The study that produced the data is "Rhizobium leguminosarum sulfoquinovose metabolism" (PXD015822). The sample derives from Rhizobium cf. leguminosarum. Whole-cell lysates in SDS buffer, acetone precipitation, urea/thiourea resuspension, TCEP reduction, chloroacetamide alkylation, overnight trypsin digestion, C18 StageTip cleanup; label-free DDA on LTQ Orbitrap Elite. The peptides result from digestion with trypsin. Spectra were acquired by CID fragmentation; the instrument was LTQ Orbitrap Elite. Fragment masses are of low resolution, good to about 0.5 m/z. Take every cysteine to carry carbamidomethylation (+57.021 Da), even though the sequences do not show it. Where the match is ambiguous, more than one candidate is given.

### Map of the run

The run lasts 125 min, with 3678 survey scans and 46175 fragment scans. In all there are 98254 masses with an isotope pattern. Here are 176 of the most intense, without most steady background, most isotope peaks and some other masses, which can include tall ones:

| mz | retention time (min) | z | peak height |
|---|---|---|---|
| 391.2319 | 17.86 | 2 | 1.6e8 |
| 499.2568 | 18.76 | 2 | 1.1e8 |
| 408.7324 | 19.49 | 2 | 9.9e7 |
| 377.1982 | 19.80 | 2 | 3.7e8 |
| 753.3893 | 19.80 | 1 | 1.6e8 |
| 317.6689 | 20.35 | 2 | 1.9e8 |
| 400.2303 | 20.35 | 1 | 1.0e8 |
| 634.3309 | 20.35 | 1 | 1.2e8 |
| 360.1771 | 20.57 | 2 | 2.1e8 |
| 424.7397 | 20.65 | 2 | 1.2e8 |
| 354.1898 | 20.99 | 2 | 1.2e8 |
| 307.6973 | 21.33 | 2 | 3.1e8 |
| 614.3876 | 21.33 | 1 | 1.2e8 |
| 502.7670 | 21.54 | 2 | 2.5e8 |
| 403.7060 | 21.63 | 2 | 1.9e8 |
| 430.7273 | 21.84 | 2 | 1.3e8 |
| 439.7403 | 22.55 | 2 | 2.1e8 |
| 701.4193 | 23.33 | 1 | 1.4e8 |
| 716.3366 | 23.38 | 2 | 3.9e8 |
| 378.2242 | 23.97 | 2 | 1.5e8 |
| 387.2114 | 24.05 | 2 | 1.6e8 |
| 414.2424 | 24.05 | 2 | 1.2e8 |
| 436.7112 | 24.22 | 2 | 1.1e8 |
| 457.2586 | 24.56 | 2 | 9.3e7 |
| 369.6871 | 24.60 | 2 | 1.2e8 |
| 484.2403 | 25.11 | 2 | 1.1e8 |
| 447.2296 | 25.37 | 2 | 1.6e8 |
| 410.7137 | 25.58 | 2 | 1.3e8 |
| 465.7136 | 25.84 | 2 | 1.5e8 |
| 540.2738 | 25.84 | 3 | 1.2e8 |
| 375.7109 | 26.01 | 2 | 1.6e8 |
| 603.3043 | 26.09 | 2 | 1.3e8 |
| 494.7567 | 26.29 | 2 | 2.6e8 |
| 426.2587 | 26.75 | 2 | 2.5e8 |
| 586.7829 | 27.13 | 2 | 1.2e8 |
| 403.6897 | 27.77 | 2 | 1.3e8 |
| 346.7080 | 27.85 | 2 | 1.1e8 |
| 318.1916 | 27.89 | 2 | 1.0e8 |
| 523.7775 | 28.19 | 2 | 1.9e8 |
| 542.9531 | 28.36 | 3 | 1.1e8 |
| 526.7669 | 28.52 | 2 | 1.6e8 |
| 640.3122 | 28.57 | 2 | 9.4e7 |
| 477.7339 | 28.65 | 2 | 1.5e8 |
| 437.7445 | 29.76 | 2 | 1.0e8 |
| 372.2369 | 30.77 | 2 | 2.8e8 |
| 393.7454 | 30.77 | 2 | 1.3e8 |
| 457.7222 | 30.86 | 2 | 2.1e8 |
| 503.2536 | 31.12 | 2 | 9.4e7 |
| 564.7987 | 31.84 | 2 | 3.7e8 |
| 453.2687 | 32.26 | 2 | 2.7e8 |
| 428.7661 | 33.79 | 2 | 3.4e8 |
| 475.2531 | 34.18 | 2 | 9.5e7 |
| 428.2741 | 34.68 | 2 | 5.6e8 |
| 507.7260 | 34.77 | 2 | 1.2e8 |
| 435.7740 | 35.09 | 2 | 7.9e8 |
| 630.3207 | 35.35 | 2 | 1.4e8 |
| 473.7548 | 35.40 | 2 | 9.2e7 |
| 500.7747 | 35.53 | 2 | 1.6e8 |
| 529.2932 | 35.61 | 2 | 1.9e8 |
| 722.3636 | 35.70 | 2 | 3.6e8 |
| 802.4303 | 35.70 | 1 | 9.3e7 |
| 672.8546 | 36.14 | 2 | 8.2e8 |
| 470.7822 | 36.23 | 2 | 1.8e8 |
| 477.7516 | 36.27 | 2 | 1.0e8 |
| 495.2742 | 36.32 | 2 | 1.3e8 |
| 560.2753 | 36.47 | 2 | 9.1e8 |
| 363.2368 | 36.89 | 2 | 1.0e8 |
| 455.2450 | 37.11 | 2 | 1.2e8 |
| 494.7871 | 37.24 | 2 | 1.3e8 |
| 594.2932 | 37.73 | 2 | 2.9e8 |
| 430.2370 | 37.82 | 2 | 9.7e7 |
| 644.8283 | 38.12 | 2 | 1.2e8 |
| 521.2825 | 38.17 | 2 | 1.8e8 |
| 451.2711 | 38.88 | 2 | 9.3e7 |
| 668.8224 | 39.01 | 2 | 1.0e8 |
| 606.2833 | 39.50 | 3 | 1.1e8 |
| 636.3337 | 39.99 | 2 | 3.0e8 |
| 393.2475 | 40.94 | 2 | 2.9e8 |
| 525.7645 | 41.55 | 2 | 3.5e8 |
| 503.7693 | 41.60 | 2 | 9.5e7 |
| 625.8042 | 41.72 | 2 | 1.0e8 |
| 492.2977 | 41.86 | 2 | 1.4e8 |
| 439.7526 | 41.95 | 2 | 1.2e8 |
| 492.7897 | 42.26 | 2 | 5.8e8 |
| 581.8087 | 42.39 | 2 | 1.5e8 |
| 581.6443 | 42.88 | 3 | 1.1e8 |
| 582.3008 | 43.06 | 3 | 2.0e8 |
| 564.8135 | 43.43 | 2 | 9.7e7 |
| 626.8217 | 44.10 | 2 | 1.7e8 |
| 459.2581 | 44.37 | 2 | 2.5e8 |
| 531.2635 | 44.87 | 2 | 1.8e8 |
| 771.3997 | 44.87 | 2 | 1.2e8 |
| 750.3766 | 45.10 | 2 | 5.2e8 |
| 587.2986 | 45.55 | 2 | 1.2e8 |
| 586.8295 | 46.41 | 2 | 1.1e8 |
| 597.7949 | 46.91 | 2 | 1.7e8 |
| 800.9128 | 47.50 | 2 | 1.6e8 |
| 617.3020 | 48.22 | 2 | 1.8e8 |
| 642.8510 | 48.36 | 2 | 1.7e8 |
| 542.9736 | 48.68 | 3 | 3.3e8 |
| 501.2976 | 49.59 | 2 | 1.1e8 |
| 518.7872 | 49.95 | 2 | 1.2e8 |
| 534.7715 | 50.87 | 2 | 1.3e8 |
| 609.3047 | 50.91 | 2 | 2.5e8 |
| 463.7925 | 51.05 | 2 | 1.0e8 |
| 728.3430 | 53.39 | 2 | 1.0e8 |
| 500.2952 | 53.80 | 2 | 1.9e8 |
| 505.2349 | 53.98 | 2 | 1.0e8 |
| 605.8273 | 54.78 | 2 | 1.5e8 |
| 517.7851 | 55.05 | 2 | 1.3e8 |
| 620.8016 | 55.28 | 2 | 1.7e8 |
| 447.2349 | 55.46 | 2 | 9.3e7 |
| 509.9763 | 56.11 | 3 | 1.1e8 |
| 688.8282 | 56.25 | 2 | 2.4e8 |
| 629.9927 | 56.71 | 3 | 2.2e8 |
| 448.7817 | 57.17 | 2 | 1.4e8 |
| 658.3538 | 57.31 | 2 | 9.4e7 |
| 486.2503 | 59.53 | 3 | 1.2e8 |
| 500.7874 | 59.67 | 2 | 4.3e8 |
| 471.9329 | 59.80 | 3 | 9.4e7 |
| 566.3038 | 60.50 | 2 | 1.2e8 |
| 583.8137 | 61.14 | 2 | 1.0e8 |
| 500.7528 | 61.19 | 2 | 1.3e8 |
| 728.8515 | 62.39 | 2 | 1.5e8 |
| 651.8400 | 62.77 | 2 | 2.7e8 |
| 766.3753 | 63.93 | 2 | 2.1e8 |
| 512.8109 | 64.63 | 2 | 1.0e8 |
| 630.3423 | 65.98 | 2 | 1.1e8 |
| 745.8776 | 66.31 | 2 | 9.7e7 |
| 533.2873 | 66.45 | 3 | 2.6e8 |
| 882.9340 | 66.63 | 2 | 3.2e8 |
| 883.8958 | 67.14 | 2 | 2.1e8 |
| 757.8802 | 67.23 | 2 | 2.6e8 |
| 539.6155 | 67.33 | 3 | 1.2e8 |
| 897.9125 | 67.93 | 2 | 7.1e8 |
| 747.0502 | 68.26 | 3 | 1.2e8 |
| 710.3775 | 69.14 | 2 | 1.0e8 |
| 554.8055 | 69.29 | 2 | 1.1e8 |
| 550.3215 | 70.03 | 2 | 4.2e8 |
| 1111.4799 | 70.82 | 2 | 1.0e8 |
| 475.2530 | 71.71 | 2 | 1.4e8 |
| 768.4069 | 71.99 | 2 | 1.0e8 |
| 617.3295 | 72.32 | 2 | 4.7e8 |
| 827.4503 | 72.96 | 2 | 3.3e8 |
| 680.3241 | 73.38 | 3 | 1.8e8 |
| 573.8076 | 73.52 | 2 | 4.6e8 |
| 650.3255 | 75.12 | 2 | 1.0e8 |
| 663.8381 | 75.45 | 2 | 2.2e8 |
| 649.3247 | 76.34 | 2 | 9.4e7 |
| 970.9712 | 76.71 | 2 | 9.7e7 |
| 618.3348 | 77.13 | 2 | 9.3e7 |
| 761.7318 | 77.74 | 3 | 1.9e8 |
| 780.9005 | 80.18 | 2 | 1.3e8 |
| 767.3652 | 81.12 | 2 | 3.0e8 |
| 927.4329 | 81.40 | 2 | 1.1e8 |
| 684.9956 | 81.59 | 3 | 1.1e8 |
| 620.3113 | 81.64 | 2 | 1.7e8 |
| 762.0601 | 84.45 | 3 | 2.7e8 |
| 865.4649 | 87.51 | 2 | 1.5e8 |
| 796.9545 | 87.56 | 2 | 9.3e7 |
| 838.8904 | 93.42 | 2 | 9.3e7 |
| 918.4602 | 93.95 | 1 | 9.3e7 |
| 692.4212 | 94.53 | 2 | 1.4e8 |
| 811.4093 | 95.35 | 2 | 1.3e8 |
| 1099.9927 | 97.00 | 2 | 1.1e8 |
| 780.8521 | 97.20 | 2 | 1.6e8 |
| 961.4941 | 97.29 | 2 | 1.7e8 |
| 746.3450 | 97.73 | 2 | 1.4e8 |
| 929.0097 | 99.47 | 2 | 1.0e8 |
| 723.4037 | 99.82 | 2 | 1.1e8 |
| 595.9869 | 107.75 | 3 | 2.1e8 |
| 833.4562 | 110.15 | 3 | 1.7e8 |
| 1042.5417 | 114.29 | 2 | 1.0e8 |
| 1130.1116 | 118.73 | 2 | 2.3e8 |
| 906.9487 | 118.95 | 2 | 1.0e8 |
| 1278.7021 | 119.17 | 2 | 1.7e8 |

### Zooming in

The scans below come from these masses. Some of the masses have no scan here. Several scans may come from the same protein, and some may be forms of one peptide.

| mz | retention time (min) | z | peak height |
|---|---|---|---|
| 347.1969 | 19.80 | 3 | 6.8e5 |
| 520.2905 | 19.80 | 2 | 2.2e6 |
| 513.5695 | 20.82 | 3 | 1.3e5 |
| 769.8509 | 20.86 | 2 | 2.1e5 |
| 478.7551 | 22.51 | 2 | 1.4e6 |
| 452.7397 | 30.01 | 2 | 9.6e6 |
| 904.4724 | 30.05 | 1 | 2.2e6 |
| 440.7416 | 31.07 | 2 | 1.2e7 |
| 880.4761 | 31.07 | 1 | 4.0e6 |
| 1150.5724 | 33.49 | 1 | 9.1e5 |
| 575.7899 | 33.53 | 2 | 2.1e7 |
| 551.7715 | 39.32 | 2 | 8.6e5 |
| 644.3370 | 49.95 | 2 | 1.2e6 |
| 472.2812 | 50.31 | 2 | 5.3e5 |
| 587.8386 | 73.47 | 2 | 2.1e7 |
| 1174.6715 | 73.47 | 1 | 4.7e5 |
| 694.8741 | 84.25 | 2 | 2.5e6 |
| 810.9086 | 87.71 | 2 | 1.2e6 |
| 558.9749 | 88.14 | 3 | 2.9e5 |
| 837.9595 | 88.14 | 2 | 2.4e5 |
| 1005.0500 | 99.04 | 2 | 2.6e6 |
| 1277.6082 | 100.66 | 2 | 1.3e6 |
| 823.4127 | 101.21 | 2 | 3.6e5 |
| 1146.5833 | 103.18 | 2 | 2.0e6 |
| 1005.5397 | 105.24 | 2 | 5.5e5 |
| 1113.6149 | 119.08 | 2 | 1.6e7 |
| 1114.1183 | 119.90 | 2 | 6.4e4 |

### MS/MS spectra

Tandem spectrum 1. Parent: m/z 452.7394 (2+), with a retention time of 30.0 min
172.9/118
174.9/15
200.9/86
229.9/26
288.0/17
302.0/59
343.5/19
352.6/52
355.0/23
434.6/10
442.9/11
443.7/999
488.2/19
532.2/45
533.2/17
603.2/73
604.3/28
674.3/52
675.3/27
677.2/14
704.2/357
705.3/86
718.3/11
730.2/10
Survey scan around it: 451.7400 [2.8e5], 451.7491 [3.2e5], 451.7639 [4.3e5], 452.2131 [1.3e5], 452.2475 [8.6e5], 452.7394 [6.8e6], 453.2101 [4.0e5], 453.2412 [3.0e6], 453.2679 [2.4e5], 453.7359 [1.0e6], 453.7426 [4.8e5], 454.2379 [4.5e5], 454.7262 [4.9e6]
Leading candidate: SLTADELR
Match probability: 99%
Not ruled out: nothing close
From: ABC transporter substrate-binding protein (HLI17_33330, A0A7Y2RCG5, Rhizobium laguerreae)
Ion assignments: y4 at 532.2, y5 at 603.2, y6 at 704.2, y6++ at 352.6, b2 at 200.9, b3 at 302.0, b7 at 730.2, b4-H2O at 355.0, a2 at 172.9, p-H2O++ at 443.7, y4 iso1 at 533.2, y5 iso1 at 604.3, y6 iso1 at 705.3

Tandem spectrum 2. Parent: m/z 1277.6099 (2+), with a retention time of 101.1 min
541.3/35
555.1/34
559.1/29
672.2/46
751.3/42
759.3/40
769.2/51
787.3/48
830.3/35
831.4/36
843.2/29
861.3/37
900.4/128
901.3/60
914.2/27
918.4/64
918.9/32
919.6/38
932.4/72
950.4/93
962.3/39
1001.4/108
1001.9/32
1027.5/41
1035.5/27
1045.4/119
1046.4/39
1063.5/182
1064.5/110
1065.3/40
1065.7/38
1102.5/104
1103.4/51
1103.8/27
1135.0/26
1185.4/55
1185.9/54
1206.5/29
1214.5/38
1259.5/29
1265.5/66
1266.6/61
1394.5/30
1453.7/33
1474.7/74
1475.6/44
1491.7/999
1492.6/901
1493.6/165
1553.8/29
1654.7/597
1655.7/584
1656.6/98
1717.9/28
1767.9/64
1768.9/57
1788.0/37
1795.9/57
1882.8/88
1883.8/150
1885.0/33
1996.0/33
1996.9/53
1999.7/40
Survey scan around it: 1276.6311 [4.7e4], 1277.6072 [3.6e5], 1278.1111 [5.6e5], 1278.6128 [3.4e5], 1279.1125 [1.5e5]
Leading candidate: AITSGEIDIYPEYTGNAGFFFNK
Match probability: 99%
Not ruled out: nothing close
From: ABC transporter substrate-binding protein (HLI17_33330, A0A7Y2RCG5, Rhizobium laguerreae)
Ion assignments: y4 at 555.1, y7 at 830.3, y9 at 1001.4, y10 at 1102.5, y11 at 1265.5, y12 at 1394.5, y13 at 1491.7, y14 at 1654.7, y16 at 1882.8, y17 at 1996.0, y20++ at 1135.0, b6 at 559.1, b7 at 672.2, b8 at 787.3, b9 at 900.4, b10 at 1063.5, b14 at 1553.8, b17 at 1795.9, y13-NH3 at 1474.7, b6-H2O at 541.3, b10-H2O at 1045.4, a10 at 1035.5, b9 iso1 at 901.3, b10-H2O iso1 at 1046.4, b10 iso1 at 1064.5, y10 iso1 at 1103.4, y11 iso1 at 1266.6, y13-NH3 iso1 at 1475.6, y13 iso1 at 1492.6, y14 iso1 at 1655.7

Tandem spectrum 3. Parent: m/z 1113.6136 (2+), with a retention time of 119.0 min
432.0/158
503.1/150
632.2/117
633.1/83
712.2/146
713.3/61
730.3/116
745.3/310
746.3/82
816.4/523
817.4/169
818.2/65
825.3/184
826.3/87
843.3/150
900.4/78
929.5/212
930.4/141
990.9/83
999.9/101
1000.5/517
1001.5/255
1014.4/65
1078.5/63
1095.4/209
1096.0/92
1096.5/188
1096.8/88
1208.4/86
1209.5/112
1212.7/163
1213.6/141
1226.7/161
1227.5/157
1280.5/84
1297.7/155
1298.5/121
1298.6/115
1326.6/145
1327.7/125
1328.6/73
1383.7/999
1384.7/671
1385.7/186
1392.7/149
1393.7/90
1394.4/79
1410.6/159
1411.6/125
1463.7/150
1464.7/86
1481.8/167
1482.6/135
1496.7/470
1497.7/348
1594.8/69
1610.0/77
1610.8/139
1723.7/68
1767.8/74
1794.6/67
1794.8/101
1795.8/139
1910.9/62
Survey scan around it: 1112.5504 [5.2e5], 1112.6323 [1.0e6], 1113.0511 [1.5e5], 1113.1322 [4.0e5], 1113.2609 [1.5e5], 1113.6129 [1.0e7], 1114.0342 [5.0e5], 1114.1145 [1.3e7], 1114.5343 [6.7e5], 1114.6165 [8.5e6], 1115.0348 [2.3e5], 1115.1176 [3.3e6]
Leading candidate: IDTEGTLLGNVIALALEAN[Deamidated]GIK
Match probability: 90%
Not ruled out: nothing close
From: ABC transporter substrate-binding protein (HLI17_33330, A0A7Y2RCG5, Rhizobium laguerreae)
Ion assignments: y4 at 432.0, y5 at 503.1, y6 at 632.2, y7 at 745.3, y8 at 816.4, y9 at 929.5, y10 at 1000.5, y12 at 1212.7, y13 at 1326.6, y14 at 1383.7, y15 at 1496.7, y16 at 1610.0, y18 at 1767.8, y20++ at 999.9, b7 at 730.3, b8 at 843.3, b9 at 900.4, b10 at 1014.4, b12 at 1226.7, b13 at 1297.7, b14 at 1410.6, b15 at 1481.8, b16 at 1594.8, b17 at 1723.7, b18 at 1794.8, b7-H2O at 712.2, b8-H2O at 825.3, b11-H2O at 1095.4, b12-H2O at 1208.4, b12-NH3 at 1209.5, b13-NH3 at 1280.5, b14-H2O at 1392.7, b15-H2O at 1463.7, b7-H2O iso1 at 713.3, y7 iso1 at 746.3, y8 iso1 at 817.4, b8-H2O iso1 at 826.3, y9 iso1 at 930.4, y10 iso1 at 1001.5, y12 iso1 at 1213.6, b12 iso1 at 1227.5, y13 iso1 at 1327.7, y14 iso1 at 1384.7, b14 iso1 at 1411.6, b15-H2O iso1 at 1464.7, b15 iso1 at 1482.6, y15 iso1 at 1497.7, b18 iso1 at 1795.8

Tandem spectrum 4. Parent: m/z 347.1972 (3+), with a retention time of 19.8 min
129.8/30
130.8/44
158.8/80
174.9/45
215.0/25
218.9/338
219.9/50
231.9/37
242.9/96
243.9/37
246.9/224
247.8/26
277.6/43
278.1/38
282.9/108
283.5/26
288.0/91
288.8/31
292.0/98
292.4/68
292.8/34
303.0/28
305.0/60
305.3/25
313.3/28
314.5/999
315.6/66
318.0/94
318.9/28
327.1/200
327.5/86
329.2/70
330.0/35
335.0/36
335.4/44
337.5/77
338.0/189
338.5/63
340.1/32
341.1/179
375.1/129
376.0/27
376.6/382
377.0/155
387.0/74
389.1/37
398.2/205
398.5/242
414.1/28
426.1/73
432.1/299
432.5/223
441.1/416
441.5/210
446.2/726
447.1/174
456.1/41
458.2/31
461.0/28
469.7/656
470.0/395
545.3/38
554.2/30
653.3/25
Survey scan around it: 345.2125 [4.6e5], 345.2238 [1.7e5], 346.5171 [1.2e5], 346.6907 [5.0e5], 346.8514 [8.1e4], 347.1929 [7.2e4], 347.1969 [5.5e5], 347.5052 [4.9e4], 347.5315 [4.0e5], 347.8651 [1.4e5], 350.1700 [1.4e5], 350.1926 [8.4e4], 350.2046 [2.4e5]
Leading candidate: TSVSTYLLR
Match probability: 95%
Not ruled out: nothing close
From: Sigma-70, region 4 family protein (DLJ82_7541, A0A2Z4YRN5, Rhizobium leguminosarum)
Ion assignments: y1 at 174.9, y4++ at 282.9, y8++ at 469.7, b4 at 375.1, y2 or b3 at 288.0, y6++ or b7++ at 376.6, p-H2O+++ at 341.1, b4 iso1 at 376.0

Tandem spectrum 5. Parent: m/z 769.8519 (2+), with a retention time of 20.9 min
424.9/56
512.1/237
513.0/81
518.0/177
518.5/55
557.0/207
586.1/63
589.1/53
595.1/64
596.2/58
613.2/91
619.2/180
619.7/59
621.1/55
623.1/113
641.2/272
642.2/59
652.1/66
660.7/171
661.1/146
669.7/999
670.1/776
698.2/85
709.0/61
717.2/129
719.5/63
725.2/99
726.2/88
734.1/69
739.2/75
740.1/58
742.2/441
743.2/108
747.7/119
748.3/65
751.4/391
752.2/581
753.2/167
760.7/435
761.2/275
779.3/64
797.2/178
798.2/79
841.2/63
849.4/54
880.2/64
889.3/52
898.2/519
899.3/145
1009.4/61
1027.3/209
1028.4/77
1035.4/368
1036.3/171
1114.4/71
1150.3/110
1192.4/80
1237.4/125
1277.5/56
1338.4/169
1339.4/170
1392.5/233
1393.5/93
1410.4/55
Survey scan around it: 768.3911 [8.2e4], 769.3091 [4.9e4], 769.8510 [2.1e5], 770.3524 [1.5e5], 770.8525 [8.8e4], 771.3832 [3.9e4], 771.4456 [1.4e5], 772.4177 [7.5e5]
Leading candidate: TVTSDHGVTESYDK
Match probability: 99%
Not ruled out: nothing close
From: Nitrite reductase large subunit (A4A59_04135, A0A154IAC0, Rhizobium leguminosarum)
Ion assignments: y4 at 512.1, y6 at 742.2, y7 at 841.2, y8 at 898.2, y9 at 1035.4, y9++ at 518.0, y10 at 1150.3, y11 at 1237.4, y11++ at 619.2, y12 at 1338.4, y12++ at 669.7, b7 at 698.2, b8 at 797.2, b10 at 1027.3, b11 at 1114.4, b12 at 1277.5, b13 at 1392.5, y6-NH3 at 725.2, y12-H2O++ at 660.7, b8-H2O at 779.3, b10-H2O at 1009.4, a6 at 613.2, b6-H2O or y5-H2O at 623.1, y5 or b6 at 641.2, p-H2O++ at 760.7, y4 iso1 at 513.0, y6 iso1 at 743.2, b8 iso1 at 798.2, y8 iso1 at 899.3, b10 iso1 at 1028.4, y9 iso1 at 1036.3, y12 iso1 at 1339.4, b13 iso1 at 1393.5

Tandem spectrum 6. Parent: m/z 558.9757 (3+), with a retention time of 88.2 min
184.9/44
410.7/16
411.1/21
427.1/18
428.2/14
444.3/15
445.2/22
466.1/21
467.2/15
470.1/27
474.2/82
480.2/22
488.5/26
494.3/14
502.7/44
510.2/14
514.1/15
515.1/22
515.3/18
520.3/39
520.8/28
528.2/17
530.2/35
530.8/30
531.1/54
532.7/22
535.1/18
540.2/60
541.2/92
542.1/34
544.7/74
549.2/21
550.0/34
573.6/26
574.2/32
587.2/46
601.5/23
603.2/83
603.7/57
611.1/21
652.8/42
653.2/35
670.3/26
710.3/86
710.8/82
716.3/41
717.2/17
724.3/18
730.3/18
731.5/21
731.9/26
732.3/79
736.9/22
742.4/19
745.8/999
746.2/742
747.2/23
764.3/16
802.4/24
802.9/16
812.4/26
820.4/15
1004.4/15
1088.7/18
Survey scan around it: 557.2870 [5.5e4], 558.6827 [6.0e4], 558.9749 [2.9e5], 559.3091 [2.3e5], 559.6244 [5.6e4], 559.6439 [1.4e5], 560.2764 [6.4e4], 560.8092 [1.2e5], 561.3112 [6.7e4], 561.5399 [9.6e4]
Leading candidate: AIADVVDKFEIPMVK
Match probability: 99%
Not ruled out: nothing close
From: Nitrite reductase large subunit (A4A59_04135, A0A154IAC0, Rhizobium leguminosarum)
Ion assignments: y4 at 474.2, y5 at 587.2, y6 at 716.3, y10++ at 603.2, y11++ at 652.8, y12++ at 710.3, y13++ at 745.8, y14++ at 802.4, b2 at 184.9, b5 at 470.1, b8 at 812.4, b9++ at 480.2, b11++ at 601.5, a6 at 541.2, y6 iso1 at 717.2

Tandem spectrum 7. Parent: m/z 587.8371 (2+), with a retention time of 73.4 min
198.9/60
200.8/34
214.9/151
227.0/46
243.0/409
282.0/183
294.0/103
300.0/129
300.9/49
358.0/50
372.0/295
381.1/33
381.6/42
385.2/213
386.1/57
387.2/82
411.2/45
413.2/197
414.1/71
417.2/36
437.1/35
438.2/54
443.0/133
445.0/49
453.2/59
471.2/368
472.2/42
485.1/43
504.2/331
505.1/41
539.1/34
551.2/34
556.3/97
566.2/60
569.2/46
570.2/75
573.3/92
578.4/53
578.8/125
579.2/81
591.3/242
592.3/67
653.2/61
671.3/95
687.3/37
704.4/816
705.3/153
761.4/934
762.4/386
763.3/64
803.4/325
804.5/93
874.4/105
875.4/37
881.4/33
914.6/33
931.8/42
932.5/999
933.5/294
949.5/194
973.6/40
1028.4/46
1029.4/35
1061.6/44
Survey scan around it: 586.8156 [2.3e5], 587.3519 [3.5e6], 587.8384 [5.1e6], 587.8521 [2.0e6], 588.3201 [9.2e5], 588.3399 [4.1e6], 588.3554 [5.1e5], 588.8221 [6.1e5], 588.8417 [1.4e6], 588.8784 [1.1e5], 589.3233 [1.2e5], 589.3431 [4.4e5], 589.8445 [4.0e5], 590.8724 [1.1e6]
Leading candidate: IEEVLSPIFK
Match probability: 99%
Not ruled out: nothing close
From: ABC transporter substrate-binding protein (HLI17_33330, A0A7Y2RCG5, Rhizobium laguerreae)
Ion assignments: y2 at 294.0, y4 at 504.2, y5 at 591.3, y6 at 704.4, y7 at 803.4, y8 at 932.5, y9 at 1061.6, b2 at 243.0, b3 at 372.0, b4 at 471.2, b6 at 671.3, b8 at 881.4, b9 at 1028.4, y5-H2O at 573.3, y6-NH3 at 687.3, b4-H2O at 453.2, b5-H2O at 566.2, b6-H2O at 653.2, a2 at 214.9, a5 at 556.3, p-H2O++ at 578.8, b4 iso1 at 472.2, y4 iso1 at 505.1, y5 iso1 at 592.3, y6 iso1 at 705.3, y7 iso1 at 804.5, y8 iso1 at 933.5, b9 iso1 at 1029.4

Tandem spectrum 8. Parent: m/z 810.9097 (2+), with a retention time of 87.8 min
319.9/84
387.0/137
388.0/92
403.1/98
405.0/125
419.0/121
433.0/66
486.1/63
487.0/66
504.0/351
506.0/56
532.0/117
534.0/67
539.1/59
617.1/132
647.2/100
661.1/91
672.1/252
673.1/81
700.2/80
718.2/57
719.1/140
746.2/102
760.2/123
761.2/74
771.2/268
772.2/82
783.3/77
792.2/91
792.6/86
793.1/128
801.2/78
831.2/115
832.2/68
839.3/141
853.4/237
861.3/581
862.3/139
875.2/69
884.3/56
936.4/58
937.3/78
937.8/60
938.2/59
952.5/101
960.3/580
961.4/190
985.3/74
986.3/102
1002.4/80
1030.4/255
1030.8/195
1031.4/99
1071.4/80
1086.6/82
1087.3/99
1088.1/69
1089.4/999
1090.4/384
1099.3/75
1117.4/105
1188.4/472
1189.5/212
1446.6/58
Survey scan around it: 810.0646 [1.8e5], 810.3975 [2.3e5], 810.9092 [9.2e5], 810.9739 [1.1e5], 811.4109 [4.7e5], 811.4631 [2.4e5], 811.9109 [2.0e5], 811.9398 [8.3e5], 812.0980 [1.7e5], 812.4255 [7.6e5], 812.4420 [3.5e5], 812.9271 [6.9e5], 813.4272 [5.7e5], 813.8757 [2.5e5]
Leading candidate: IDGFVEVDEITLDR
Match probability: 99%
Not ruled out: nothing close
From: DUF2155 domain-containing protein (GGE16_002620, A0AAE2MK41, Rhizobium leguminosarum)
Ion assignments: y3 at 403.1, y4 at 504.0, y5 at 617.1, y6 at 746.2, y7 at 861.3, y8 at 960.3, y9 at 1089.4, y10 at 1188.4, b4 at 433.0, b5 at 532.0, b6 at 661.1, b7 at 760.2, b8 at 875.2, b10 at 1117.4, b13 at 1446.6, y4-H2O at 486.1, y4-NH3 at 487.0, y9-H2O at 1071.4, b9-H2O at 986.3, b10-H2O at 1099.3, a4 at 405.0, b7 iso1 at 761.2, y7 iso1 at 862.3, y8 iso1 at 961.4, y9 iso1 at 1090.4, y10 iso1 at 1189.5

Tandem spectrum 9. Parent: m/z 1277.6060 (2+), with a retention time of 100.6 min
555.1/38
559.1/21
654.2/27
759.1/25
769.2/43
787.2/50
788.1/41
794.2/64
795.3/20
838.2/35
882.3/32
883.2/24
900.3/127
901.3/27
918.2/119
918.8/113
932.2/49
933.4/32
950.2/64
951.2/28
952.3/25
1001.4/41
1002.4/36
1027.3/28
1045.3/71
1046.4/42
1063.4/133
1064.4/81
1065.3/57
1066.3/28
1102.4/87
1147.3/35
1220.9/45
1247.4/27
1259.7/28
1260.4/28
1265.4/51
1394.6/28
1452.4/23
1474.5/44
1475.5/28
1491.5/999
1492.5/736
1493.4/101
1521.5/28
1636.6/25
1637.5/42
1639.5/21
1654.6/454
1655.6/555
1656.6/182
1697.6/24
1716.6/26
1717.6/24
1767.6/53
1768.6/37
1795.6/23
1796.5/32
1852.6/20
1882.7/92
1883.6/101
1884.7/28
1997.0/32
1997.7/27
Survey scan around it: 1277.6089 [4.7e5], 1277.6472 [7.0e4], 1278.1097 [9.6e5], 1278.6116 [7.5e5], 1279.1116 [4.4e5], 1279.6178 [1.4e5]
The same precursor as scan 2. Recurring here: that scan's y4, y9, y10, y11, y12, y13, y14 and y16.
Leading candidate: AITSGEIDIYPEYTGNAGFFFNK
Match probability: 99%
Not ruled out: nothing close
From: ABC transporter substrate-binding protein (HLI17_33330, A0A7Y2RCG5, Rhizobium laguerreae)
Ion assignments: y4 at 555.1, y9 at 1001.4, y10 at 1102.4, y11 at 1265.4, y12 at 1394.6, y13 at 1491.5, y14 at 1654.6, y16 at 1882.7, b6 at 559.1, b8 at 787.2, b9 at 900.3, b10 at 1063.4, b13 at 1452.4, b17 at 1795.6, b18 at 1852.6, y11-H2O at 1247.4, y13-NH3 at 1474.5, y14-H2O at 1636.6, y14-NH3 at 1637.5, b7-H2O at 654.2, b8-H2O at 769.2, b9-H2O at 882.3, b10-H2O at 1045.3, b9-H2O iso1 at 883.2, b9 iso1 at 901.3, b10 iso1 at 1064.4, y13-NH3 iso1 at 1475.5, y13 iso1 at 1492.5, y14 iso1 at 1655.6, y16 iso1 at 1883.6

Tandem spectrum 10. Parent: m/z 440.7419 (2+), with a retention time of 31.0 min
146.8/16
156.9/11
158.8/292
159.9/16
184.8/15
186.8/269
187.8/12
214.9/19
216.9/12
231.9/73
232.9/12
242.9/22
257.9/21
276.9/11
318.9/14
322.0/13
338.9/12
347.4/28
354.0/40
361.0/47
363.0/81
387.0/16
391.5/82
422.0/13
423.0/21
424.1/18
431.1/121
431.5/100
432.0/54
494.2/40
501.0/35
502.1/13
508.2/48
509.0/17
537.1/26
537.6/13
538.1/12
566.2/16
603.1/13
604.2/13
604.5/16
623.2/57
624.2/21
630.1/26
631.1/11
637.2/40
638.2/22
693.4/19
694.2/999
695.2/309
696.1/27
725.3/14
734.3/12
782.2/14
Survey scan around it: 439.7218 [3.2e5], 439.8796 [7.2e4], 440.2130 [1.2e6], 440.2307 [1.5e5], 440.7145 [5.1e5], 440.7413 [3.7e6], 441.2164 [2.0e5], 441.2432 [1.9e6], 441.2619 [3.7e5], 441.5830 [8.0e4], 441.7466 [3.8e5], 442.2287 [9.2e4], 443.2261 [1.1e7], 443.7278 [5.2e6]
Leading candidate: SVAEAYLK
Match probability: 95%
Not ruled out: nothing close
From: ABC transporter substrate-binding protein (HLI17_33330, A0A7Y2RCG5, Rhizobium laguerreae)
Ion assignments: y3 at 423.0, y4 at 494.2, y5 at 623.2, y6 at 694.2, y6++ at 347.4, b2 at 186.8, b3 at 257.9, y2-NH3 at 242.9, a2 at 158.8, p-H2O++ at 431.5, y5 iso1 at 624.2, y6 iso1 at 695.2

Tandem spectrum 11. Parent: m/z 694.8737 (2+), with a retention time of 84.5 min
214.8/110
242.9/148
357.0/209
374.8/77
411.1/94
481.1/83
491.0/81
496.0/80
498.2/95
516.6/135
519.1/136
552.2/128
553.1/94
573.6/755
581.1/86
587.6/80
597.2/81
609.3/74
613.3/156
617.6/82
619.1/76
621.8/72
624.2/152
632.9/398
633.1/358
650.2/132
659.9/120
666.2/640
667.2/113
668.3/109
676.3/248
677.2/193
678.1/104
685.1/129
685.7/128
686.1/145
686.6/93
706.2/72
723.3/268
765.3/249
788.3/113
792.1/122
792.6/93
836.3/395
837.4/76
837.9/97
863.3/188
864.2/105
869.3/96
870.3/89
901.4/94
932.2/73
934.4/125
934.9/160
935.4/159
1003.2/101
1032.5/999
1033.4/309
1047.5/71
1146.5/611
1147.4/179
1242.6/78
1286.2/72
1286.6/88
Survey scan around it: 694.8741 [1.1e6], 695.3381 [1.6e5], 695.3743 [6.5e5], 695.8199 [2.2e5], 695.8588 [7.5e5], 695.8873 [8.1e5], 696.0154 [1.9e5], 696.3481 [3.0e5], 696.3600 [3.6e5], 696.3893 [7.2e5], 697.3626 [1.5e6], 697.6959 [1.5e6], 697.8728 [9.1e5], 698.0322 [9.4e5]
Leading candidate: IENPVAVFSGLDK
Match probability: 99%
Not ruled out: nothing close
From: DUF2155 domain-containing protein (GGE16_002620, A0AAE2MK41, Rhizobium leguminosarum)
Ion assignments: y5 at 519.1, y6 at 666.2, y7 at 765.3, y8 at 836.3, y9 at 935.4, y10 at 1032.5, y10++ at 516.6, y11 at 1146.5, y11++ at 573.6, b2 at 242.9, b3 at 357.0, b6 at 624.2, b7 at 723.3, b12 at 1242.6, b7-NH3 at 706.2, p-H2O++ at 685.7, y6 iso1 at 667.2, y8 iso1 at 837.4, y10 iso1 at 1033.4, y11 iso1 at 1147.4

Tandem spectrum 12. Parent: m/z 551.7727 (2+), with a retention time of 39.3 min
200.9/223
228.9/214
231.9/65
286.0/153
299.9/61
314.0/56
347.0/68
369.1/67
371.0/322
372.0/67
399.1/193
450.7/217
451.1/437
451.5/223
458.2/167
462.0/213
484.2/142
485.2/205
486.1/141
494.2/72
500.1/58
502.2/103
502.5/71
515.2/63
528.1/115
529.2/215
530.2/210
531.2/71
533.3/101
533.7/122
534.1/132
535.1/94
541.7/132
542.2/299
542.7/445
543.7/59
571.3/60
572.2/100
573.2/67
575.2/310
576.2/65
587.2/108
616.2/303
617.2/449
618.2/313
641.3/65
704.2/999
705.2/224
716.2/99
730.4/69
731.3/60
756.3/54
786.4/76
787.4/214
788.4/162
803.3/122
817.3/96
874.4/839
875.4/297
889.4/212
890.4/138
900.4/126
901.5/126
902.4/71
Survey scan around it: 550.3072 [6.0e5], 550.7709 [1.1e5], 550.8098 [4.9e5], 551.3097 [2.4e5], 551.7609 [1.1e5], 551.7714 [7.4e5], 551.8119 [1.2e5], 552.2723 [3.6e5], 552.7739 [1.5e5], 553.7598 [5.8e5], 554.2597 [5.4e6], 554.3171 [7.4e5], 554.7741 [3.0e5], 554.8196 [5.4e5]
Leading candidate: VEGIELDDGR
Match probability: 99%
Not ruled out: nothing close
From: Nitrite reductase large subunit (A4A59_04135, A0A154IAC0, Rhizobium leguminosarum)
Ion assignments: y3 at 347.0, y4 at 462.0, y5 at 575.2, y6 at 704.2, y7 at 817.3, y8 at 874.4, y9++ at 502.2, b2 at 228.9, b3 at 286.0, b4 at 399.1, b5 at 528.1, b6 at 641.3, b7 at 756.3, a5 at 500.1, p-H2O++ at 542.7, y5 iso1 at 576.2, y6 iso1 at 705.2, y8 iso1 at 875.4

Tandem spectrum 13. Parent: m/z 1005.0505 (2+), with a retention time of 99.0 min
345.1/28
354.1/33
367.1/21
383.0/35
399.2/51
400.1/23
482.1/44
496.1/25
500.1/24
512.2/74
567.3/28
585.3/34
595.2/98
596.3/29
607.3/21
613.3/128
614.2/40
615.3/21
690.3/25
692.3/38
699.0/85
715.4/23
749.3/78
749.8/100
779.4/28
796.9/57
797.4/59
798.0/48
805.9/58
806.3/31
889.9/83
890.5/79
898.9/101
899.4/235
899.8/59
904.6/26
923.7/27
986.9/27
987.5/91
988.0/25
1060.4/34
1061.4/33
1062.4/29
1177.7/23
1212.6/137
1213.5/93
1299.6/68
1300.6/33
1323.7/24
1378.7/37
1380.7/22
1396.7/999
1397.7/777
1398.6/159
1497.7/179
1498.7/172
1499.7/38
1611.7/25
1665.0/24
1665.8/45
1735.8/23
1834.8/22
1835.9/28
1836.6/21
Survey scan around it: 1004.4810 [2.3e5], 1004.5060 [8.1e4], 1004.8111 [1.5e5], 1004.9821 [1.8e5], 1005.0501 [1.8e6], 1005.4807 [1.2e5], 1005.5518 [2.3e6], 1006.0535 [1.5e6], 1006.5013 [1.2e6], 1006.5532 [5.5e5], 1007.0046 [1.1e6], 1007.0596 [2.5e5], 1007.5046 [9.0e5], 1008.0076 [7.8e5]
Leading candidate: IVWLTPSPANNTWALAVR
Match probability: 99%
Not ruled out: nothing close
From: ABC transporter substrate-binding protein (HLI17_33330, A0A7Y2RCG5, Rhizobium laguerreae)
Ion assignments: y3 at 345.1, y6 at 715.4, y11 at 1212.6, y12 at 1299.6, y13 at 1396.7, y13++ at 699.0, y14 at 1497.7, y14++ at 749.8, y15++ at 805.9, y16++ at 899.4, b3 at 399.2, b5 at 613.3, b7 at 797.4, b16 at 1735.8, y13-H2O at 1378.7, y15-H2O++ at 796.9, y16-H2O++ at 889.9, b5-H2O at 595.2, b6-H2O at 692.3, b7-H2O at 779.4, a5 at 585.3, b5 iso1 at 614.2, y11 iso1 at 1213.5, y12 iso1 at 1300.6, y13 iso1 at 1397.7, y14 iso1 at 1498.7

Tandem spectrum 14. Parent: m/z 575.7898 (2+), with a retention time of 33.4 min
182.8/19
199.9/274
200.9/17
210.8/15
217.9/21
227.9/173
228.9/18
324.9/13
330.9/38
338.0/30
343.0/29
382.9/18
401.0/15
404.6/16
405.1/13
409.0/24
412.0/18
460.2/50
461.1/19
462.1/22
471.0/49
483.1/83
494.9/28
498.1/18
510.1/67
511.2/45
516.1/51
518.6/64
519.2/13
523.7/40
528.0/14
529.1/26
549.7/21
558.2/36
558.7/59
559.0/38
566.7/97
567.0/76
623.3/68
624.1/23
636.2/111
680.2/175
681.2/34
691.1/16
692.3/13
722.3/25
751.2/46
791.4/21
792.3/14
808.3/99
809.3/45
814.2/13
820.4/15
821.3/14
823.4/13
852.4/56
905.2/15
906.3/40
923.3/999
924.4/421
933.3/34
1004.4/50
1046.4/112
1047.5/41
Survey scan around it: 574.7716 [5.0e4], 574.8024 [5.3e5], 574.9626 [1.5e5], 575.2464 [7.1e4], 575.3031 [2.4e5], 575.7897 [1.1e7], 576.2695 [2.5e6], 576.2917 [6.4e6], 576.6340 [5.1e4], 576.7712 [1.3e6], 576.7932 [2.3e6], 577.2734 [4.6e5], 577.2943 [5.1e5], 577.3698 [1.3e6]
Leading candidate: NIDQGYELAK
Match probability: 99%
Not ruled out: nothing close
From: ABC transporter substrate-binding protein (HLI17_33330, A0A7Y2RCG5, Rhizobium laguerreae)
Ion assignments: y2 at 217.9, y4 at 460.2, y5 at 623.3, y6 at 680.2, y7 at 808.3, y8 at 923.3, y8++ at 462.1, y9++ at 518.6, b2 at 227.9, b3 at 343.0, b4 at 471.0, b8 at 933.3, b9 at 1004.4, y8-NH3 at 906.3, b5-H2O at 510.1, a2 or y2-H2O at 199.9, p-H2O++ at 566.7, y4 iso1 at 461.1, y5 iso1 at 624.1, y6 iso1 at 681.2, y7 iso1 at 809.3, y8 iso1 at 924.4

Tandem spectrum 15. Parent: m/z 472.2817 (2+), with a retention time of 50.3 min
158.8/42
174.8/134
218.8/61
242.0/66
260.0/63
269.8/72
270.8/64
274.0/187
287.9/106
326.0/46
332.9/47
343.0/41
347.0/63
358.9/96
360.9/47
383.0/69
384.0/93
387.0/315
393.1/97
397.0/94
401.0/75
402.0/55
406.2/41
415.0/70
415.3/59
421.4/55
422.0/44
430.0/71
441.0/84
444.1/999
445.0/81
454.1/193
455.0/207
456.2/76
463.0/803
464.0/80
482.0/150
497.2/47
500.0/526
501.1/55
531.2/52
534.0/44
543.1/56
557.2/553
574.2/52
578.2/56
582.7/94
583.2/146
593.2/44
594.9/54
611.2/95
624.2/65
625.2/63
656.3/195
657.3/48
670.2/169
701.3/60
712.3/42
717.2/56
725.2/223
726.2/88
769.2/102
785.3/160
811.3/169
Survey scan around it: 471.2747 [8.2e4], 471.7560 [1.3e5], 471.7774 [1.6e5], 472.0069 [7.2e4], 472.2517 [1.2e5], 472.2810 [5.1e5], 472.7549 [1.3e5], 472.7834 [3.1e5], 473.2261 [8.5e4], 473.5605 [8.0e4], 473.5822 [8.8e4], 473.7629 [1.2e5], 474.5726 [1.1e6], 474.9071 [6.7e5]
Leading candidate: GTEVLGLVR
Match probability: 99%
Not ruled out: nothing close
From: Nitrite reductase large subunit (A4A59_04135, A0A154IAC0, Rhizobium leguminosarum)
Ion assignments: y1 at 174.8, y2 at 274.0, y4 at 444.1, y5 at 557.2, y6 at 656.3, y7 at 785.3, y7++ at 393.1, b2 at 158.8, b3 at 287.9, b5 at 500.0, b7 at 670.2, b8 at 769.2, b5-H2O at 482.0, a3 at 260.0, b4 or y3 at 387.0, p-H2O++ at 463.0, y4 iso1 at 445.0, b5 iso1 at 501.1, y6 iso1 at 657.3

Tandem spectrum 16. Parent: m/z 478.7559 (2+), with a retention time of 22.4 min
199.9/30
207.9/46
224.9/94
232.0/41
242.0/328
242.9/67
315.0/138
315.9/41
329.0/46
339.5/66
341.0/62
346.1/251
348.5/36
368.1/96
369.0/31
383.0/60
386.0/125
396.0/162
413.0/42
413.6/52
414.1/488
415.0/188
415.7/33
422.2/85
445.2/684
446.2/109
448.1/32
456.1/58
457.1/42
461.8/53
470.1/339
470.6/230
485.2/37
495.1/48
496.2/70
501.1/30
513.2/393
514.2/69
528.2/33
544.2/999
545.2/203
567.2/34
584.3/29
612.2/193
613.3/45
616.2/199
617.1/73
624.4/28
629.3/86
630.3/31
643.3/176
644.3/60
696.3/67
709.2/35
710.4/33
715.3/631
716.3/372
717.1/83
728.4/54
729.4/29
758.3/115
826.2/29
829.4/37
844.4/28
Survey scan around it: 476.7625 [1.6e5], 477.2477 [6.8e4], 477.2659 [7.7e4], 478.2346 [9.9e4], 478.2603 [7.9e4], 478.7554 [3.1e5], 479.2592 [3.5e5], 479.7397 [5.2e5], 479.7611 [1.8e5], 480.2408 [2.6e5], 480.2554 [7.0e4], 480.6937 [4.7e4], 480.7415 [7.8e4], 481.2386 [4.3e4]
Leading candidate: IQVDGEPAK
Match probability: 99%
Not ruled out: nothing close
From: ABC transporter substrate-binding protein (HLI17_33330, A0A7Y2RCG5, Rhizobium laguerreae)
Ion assignments: y3 at 315.0, y5 at 501.1, y6 at 616.2, y7 at 715.3, y8++ at 422.2, b2 at 242.0, b4 at 456.1, b5 at 513.2, b5-H2O at 495.1, b5-NH3 at 496.2, a5 at 485.2, p-H2O++ at 470.1, b5 iso1 at 514.2, y6 iso1 at 617.1, y7 iso1 at 716.3

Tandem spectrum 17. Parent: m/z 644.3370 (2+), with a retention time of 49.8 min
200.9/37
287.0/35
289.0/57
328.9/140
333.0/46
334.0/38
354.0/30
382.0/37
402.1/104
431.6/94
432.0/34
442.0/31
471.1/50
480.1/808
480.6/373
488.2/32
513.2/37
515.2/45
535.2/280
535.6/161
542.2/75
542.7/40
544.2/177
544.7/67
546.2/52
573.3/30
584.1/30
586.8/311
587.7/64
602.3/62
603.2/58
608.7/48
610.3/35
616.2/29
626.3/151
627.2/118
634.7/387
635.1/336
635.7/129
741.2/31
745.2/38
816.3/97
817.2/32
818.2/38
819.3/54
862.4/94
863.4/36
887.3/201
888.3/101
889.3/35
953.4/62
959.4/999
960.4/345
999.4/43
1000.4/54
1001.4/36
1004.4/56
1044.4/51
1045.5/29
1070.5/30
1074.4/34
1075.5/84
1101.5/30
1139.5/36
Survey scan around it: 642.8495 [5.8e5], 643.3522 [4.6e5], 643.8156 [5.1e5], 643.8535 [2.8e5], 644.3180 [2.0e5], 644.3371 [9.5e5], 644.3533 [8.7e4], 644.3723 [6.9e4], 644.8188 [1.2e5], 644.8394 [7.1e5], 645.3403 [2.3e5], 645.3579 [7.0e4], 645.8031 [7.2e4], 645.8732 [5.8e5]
Leading candidate: AEQPPYSILNR
Match probability: 99%
Not ruled out: nothing close
From: Aldo/keto reductase (GR257_35380, A0A7K3VS88, Rhizobium leguminosarum)
Ion assignments: y2 at 289.0, y3 at 402.1, y4 at 515.2, y5 at 602.3, y7 at 862.4, y7++ at 431.6, y8 at 959.4, y8++ at 480.1, y9++ at 544.2, y10++ at 608.7, b2 at 200.9, b3 at 328.9, b9 at 999.4, y9-NH3 at 1070.5, y9-H2O++ at 535.2, a7 at 745.2, p-H2O++ at 635.1, y7 iso1 at 863.4, y8 iso1 at 960.4

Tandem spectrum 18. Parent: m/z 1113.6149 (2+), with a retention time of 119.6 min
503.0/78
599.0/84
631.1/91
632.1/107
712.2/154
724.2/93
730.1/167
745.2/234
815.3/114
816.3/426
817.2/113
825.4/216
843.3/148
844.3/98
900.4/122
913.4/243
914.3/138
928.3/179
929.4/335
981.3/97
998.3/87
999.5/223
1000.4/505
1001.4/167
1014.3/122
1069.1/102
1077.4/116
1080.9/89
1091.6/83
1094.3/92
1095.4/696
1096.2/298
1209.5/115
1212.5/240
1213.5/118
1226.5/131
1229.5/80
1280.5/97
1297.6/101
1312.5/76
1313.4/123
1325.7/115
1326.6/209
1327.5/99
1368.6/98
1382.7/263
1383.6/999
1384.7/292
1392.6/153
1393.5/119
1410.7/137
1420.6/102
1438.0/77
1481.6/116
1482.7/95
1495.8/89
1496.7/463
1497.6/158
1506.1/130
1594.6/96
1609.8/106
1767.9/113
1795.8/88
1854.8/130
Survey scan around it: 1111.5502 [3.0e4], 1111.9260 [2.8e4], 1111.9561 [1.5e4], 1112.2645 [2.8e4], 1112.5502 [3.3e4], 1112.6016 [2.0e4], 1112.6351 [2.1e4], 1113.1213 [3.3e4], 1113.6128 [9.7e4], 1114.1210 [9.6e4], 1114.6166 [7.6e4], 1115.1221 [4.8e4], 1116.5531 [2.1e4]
Same precursor as scan 3. Recurring here: scan 3's y10, y12, y13, y14, y15, y16, y18 and y20++.
Leading candidate: IDTEGTLLGNVIALALEAN[Deamidated]GIK
Match probability: 90%
Not ruled out: nothing close
From: ABC transporter substrate-binding protein (HLI17_33330, A0A7Y2RCG5, Rhizobium laguerreae)
Ion assignments: y5 at 503.0, y6 at 632.1, y7 at 745.2, y8 at 816.3, y9 at 929.4, y10 at 1000.4, y12 at 1212.5, y13 at 1326.6, y14 at 1383.6, y15 at 1496.7, y16 at 1609.8, y18 at 1767.9, y20++ at 999.5, b7 at 730.1, b8 at 843.3, b9 at 900.4, b10 at 1014.3, b12 at 1226.5, b13 at 1297.6, b14 at 1410.7, b15 at 1481.6, b16 at 1594.6, b6-H2O at 599.0, b7-H2O at 712.2, b8-H2O at 825.4, b11-H2O at 1095.4, b12-NH3 at 1209.5, b13-NH3 at 1280.5, b14-H2O at 1392.6, a8 at 815.3, y8 iso1 at 817.2, b8 iso1 at 844.3, y10 iso1 at 1001.4, b11-H2O iso1 at 1096.2, y12 iso1 at 1213.5, y13 iso1 at 1327.5, y14 iso1 at 1384.7, b15 iso1 at 1482.7, y15 iso1 at 1497.6

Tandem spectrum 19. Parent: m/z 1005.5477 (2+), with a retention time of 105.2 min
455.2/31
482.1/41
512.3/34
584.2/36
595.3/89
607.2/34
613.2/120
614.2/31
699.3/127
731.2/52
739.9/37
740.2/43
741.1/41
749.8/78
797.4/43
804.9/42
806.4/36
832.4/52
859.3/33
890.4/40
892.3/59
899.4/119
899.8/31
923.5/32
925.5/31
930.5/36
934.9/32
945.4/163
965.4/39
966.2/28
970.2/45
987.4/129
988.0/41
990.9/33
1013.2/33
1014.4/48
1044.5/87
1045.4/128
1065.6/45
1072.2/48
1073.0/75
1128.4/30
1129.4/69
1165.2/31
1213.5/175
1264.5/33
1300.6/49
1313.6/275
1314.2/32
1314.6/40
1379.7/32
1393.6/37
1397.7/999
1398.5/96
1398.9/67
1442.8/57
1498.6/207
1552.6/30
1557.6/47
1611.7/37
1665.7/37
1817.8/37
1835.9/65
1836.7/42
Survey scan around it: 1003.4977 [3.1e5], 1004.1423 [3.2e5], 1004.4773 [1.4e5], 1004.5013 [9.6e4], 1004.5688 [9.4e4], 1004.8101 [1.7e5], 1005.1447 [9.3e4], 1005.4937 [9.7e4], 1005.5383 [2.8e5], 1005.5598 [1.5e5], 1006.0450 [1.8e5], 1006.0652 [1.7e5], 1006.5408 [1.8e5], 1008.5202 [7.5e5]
Relative to scan 13, this peptide measures about 0.99 Da heavier. Recurring here: that scan's b5, b7, y13++, y14++ and y16++.
Leading candidate: IVWLTPSPAN[Deamidated]NTWALAVR
Match probability: 80%
Not ruled out: IVWLTPSPANN[Deamidated]TWALAVR, 15%
The fragments leave the site open.
From: ABC transporter substrate-binding protein (HLI17_33330, A0A7Y2RCG5, Rhizobium laguerreae)
Ion assignments, assuming the first: y8 at 930.5, y9 at 1045.4, y11 at 1213.5, y12 at 1300.6, y13 at 1397.7, y13++ at 699.3, y14 at 1498.6, y14++ at 749.8, y15 at 1611.7, y15++ at 806.4, y16++ at 899.4, b5 at 613.2, b7 at 797.4, b9 at 965.4, b14 at 1552.6, b15 at 1665.7, b17 at 1835.9, y13-H2O at 1379.7, b5-H2O at 595.3, b17-H2O at 1817.8, b5 iso1 at 614.2, y13 iso1 at 1398.5, b17 iso1 at 1836.7

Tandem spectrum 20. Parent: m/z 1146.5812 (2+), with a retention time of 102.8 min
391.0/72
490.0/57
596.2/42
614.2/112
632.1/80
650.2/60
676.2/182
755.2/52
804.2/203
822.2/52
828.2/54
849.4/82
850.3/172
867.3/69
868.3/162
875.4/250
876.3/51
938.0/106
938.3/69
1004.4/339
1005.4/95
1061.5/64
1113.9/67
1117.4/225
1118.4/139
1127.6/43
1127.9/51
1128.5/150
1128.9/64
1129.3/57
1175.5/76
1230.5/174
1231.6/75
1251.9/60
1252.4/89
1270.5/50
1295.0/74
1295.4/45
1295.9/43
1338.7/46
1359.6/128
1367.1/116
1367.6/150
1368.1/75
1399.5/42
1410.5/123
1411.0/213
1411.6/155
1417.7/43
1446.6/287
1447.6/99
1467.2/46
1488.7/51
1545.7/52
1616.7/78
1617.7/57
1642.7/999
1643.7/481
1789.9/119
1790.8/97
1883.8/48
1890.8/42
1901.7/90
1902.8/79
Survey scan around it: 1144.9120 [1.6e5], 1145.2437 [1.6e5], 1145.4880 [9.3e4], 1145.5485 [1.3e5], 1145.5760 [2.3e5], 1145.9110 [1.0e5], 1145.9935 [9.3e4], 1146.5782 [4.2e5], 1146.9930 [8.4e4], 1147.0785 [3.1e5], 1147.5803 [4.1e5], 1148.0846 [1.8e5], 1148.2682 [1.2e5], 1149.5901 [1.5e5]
Leading candidate: AVGSSTFPVSEIIEAQWVSER
Match probability: 99%
Not ruled out: nothing close
From: Aldo/keto reductase (GR257_35380, A0A7K3VS88, Rhizobium leguminosarum)
Ion assignments: y3 at 391.0, y4 at 490.0, y5 at 676.2, y6 at 804.2, y7 at 875.4, y8 at 1004.4, y9 at 1117.4, y10 at 1230.5, y11 at 1359.6, y12 at 1446.6, y13 at 1545.7, y14 at 1642.7, y15 at 1789.9, y16 at 1890.8, y19++ at 1061.5, b7 at 650.2, b12 at 1175.5, b14 at 1417.7, b15 at 1488.7, b16 at 1616.7, b18 at 1901.7, b7-H2O at 632.1, b9-H2O at 828.2, b13-H2O at 1270.5, b14-H2O at 1399.5, b18-H2O at 1883.8, y7 iso1 at 876.3, y8 iso1 at 1005.4, y9 iso1 at 1118.4, y10 iso1 at 1231.6, y12 iso1 at 1447.6, b16 iso1 at 1617.7, y14 iso1 at 1643.7, y15 iso1 at 1790.8, b18 iso1 at 1902.8

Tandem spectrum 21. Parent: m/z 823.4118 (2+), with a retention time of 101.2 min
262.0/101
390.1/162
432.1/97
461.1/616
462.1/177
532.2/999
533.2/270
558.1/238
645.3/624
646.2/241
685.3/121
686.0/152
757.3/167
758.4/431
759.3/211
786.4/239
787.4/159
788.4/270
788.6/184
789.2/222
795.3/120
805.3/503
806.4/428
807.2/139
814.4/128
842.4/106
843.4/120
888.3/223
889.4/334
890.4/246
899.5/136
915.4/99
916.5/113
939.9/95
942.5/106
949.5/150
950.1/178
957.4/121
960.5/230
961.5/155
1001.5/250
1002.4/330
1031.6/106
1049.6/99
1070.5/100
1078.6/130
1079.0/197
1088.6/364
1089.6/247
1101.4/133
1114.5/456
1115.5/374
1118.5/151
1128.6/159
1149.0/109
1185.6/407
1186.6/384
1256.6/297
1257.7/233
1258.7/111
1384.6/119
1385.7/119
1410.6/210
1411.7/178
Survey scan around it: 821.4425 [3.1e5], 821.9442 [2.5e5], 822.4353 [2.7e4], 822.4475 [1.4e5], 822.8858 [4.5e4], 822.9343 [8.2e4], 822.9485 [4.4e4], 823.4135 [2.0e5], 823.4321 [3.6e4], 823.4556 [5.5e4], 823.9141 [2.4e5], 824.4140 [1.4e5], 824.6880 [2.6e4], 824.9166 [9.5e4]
Leading candidate: DLDDVQAMLLAAQSR
Match probability: 99%
Not ruled out: nothing close
From: Nitrite reductase large subunit (A4A59_04135, A0A154IAC0, Rhizobium leguminosarum)
Ion assignments: y2 at 262.0, y3 at 390.1, y4 at 461.1, y5 at 532.2, y6 at 645.3, y7 at 758.4, y8 at 889.4, y9 at 960.5, y10 at 1088.6, b5 at 558.1, b7 at 757.3, b8 at 888.3, b9 at 1001.5, b10 at 1114.5, b11 at 1185.6, b12 at 1256.6, b13 at 1384.6, p-H2O++ at 814.4, y4 iso1 at 462.1, y5 iso1 at 533.2, y6 iso1 at 646.2, y7 iso1 at 759.3, y9 iso1 at 961.5, y10 iso1 at 1089.6, b10 iso1 at 1115.5, b11 iso1 at 1186.6, b12 iso1 at 1257.7, b13 iso1 at 1385.7

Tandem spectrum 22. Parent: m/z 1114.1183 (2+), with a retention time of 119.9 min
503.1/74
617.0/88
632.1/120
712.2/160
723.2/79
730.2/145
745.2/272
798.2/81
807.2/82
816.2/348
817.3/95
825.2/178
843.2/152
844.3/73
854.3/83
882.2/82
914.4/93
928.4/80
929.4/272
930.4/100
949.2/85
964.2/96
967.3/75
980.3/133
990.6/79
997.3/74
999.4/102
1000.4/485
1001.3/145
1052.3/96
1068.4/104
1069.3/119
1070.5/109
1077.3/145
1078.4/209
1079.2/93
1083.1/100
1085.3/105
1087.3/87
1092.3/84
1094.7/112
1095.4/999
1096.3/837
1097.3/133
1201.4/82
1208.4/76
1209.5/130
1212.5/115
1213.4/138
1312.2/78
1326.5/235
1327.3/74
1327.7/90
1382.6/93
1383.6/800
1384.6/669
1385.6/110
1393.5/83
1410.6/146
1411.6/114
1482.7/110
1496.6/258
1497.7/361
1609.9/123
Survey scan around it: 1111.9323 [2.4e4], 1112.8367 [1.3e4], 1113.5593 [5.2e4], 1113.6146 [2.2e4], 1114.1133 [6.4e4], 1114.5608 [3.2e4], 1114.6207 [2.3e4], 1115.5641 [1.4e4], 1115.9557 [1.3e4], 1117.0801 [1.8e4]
Leading candidate: IDTEGTLLGNVIALALEAN[Deamidated]GIK via the M+1 peak
Match probability: 25%
Not ruled out: nothing close
From: ABC transporter substrate-binding protein (HLI17_33330, A0A7Y2RCG5, Rhizobium laguerreae), if the peptide is right
Ion assignments: y5 at 503.1, y6 at 632.1, y7 at 745.2, y8 at 816.2, y9 at 929.4, y10 at 1000.4, y12 at 1212.5, y13 at 1326.5, y14 at 1383.6, y15 at 1496.6, y16 at 1609.9, y20++ at 999.4, b6 at 617.0, b7 at 730.2, b8 at 843.2, b14 at 1410.6, y8-H2O at 798.2, b7-H2O at 712.2, b8-H2O at 825.2, b9-H2O at 882.2, b10-NH3 at 997.3, b11-H2O at 1095.4, b12-H2O at 1208.4, b12-NH3 at 1209.5, b14-NH3 at 1393.5, a11 at 1085.3, a14 at 1382.6, y8 iso1 at 817.3, b8 iso1 at 844.3, y9 iso1 at 930.4, y10 iso1 at 1001.3, b11-H2O iso1 at 1096.3, y14 iso1 at 1384.6, b14 iso1 at 1411.6

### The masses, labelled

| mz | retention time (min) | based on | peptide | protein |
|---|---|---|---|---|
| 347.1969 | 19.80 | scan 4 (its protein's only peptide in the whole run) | TSVSTYLLR | Sigma-70, region 4 family protein (A0A2Z4YRN5) (rests on one peptide) |
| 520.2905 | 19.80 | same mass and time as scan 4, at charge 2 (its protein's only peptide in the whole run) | TSVSTYLLR | Sigma-70, region 4 family protein (A0A2Z4YRN5) (rests on one peptide) |
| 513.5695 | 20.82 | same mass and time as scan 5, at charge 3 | TVTSDHGVTESYDK | Nitrite reductase large subunit (A0A154IAC0) |
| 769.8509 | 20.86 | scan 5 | TVTSDHGVTESYDK | Nitrite reductase large subunit (A0A154IAC0) |
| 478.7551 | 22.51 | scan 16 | IQVDGEPAK | ABC transporter substrate-binding protein (A0A7Y2RCG5) |
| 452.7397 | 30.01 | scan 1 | SLTADELR | ABC transporter substrate-binding protein (A0A7Y2RCG5) |
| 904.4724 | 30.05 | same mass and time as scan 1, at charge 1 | SLTADELR | ABC transporter substrate-binding protein (A0A7Y2RCG5) |
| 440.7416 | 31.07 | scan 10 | SVAEAYLK | ABC transporter substrate-binding protein (A0A7Y2RCG5) |
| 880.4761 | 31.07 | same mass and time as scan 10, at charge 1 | SVAEAYLK | ABC transporter substrate-binding protein (A0A7Y2RCG5) |
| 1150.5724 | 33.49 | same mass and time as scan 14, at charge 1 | NIDQGYELAK | ABC transporter substrate-binding protein (A0A7Y2RCG5) |
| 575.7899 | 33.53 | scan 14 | NIDQGYELAK | ABC transporter substrate-binding protein (A0A7Y2RCG5) |
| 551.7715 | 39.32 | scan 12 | VEGIELDDGR | Nitrite reductase large subunit (A0A154IAC0) |
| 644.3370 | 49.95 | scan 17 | AEQPPYSILNR | Aldo/keto reductase (A0A7K3VS88) |
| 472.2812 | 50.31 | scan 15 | GTEVLGLVR | Nitrite reductase large subunit (A0A154IAC0) |
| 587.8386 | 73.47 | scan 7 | IEEVLSPIFK | ABC transporter substrate-binding protein (A0A7Y2RCG5) |
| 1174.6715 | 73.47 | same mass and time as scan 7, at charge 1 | IEEVLSPIFK | ABC transporter substrate-binding protein (A0A7Y2RCG5) |
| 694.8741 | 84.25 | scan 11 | IENPVAVFSGLDK | DUF2155 domain-containing protein (A0AAE2MK41) |
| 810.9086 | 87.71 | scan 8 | IDGFVEVDEITLDR | DUF2155 domain-containing protein (A0AAE2MK41) |
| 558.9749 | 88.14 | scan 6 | AIADVVDKFEIPMVK | Nitrite reductase large subunit (A0A154IAC0) |
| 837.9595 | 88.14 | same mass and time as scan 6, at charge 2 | AIADVVDKFEIPMVK | Nitrite reductase large subunit (A0A154IAC0) |
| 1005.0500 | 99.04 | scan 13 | IVWLTPSPANNTWALAVR | ABC transporter substrate-binding protein (A0A7Y2RCG5) |
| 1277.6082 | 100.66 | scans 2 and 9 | AITSGEIDIYPEYTGNAGFFFNK | ABC transporter substrate-binding protein (A0A7Y2RCG5) |
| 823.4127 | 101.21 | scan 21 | DLDDVQAMLLAAQSR | Nitrite reductase large subunit (A0A154IAC0) |
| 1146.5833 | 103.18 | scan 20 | AVGSSTFPVSEIIEAQWVSER | Aldo/keto reductase (A0A7K3VS88) |
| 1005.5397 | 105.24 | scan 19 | IVWLTPSPAN[Deamidated]NTWALAVR (site uncertain) | ABC transporter substrate-binding protein (A0A7Y2RCG5) |
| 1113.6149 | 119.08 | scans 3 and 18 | IDTEGTLLGNVIALALEAN[Deamidated]GIK | ABC transporter substrate-binding protein (A0A7Y2RCG5) |
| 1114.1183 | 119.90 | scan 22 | IDTEGTLLGNVIALALEAN[Deamidated]GIK via the M+1 peak (only a guess) | ABC transporter substrate-binding protein (A0A7Y2RCG5), if the peptide is right |

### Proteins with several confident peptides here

- Scans 1, 2, 3, 7, 9, 10, 13, 14, 16, 18 and 19: 8 peptides of ABC transporter substrate-binding protein (HLI17_33330, A0A7Y2RCG5, Rhizobium laguerreae). These scans cover residues 30-51, 67-89, 97-106, 115-132, 257-274 and 280-296 of its 302 residues. Scan 22 may belong here too.
- Scans 5, 6, 12, 15 and 21: 5 peptides of Nitrite reductase large subunit (A4A59_04135, A0A154IAC0, Rhizobium leguminosarum). These scans cover residues 90-103, 130-144, 218-227, 581-595 and 715-723 of its 816 residues.
- Scans 8 and 11: 2 peptides of DUF2155 domain-containing protein (GGE16_002620, A0AAE2MK41, Rhizobium leguminosarum). These scans cover residues 33-45 and 84-97 of its 146 residues.
- Scans 17 and 20: 2 peptides of Aldo/keto reductase (GR257_35380, A0A7K3VS88, Rhizobium leguminosarum). These scans cover residues 147-167 and 175-185 of its 343 residues.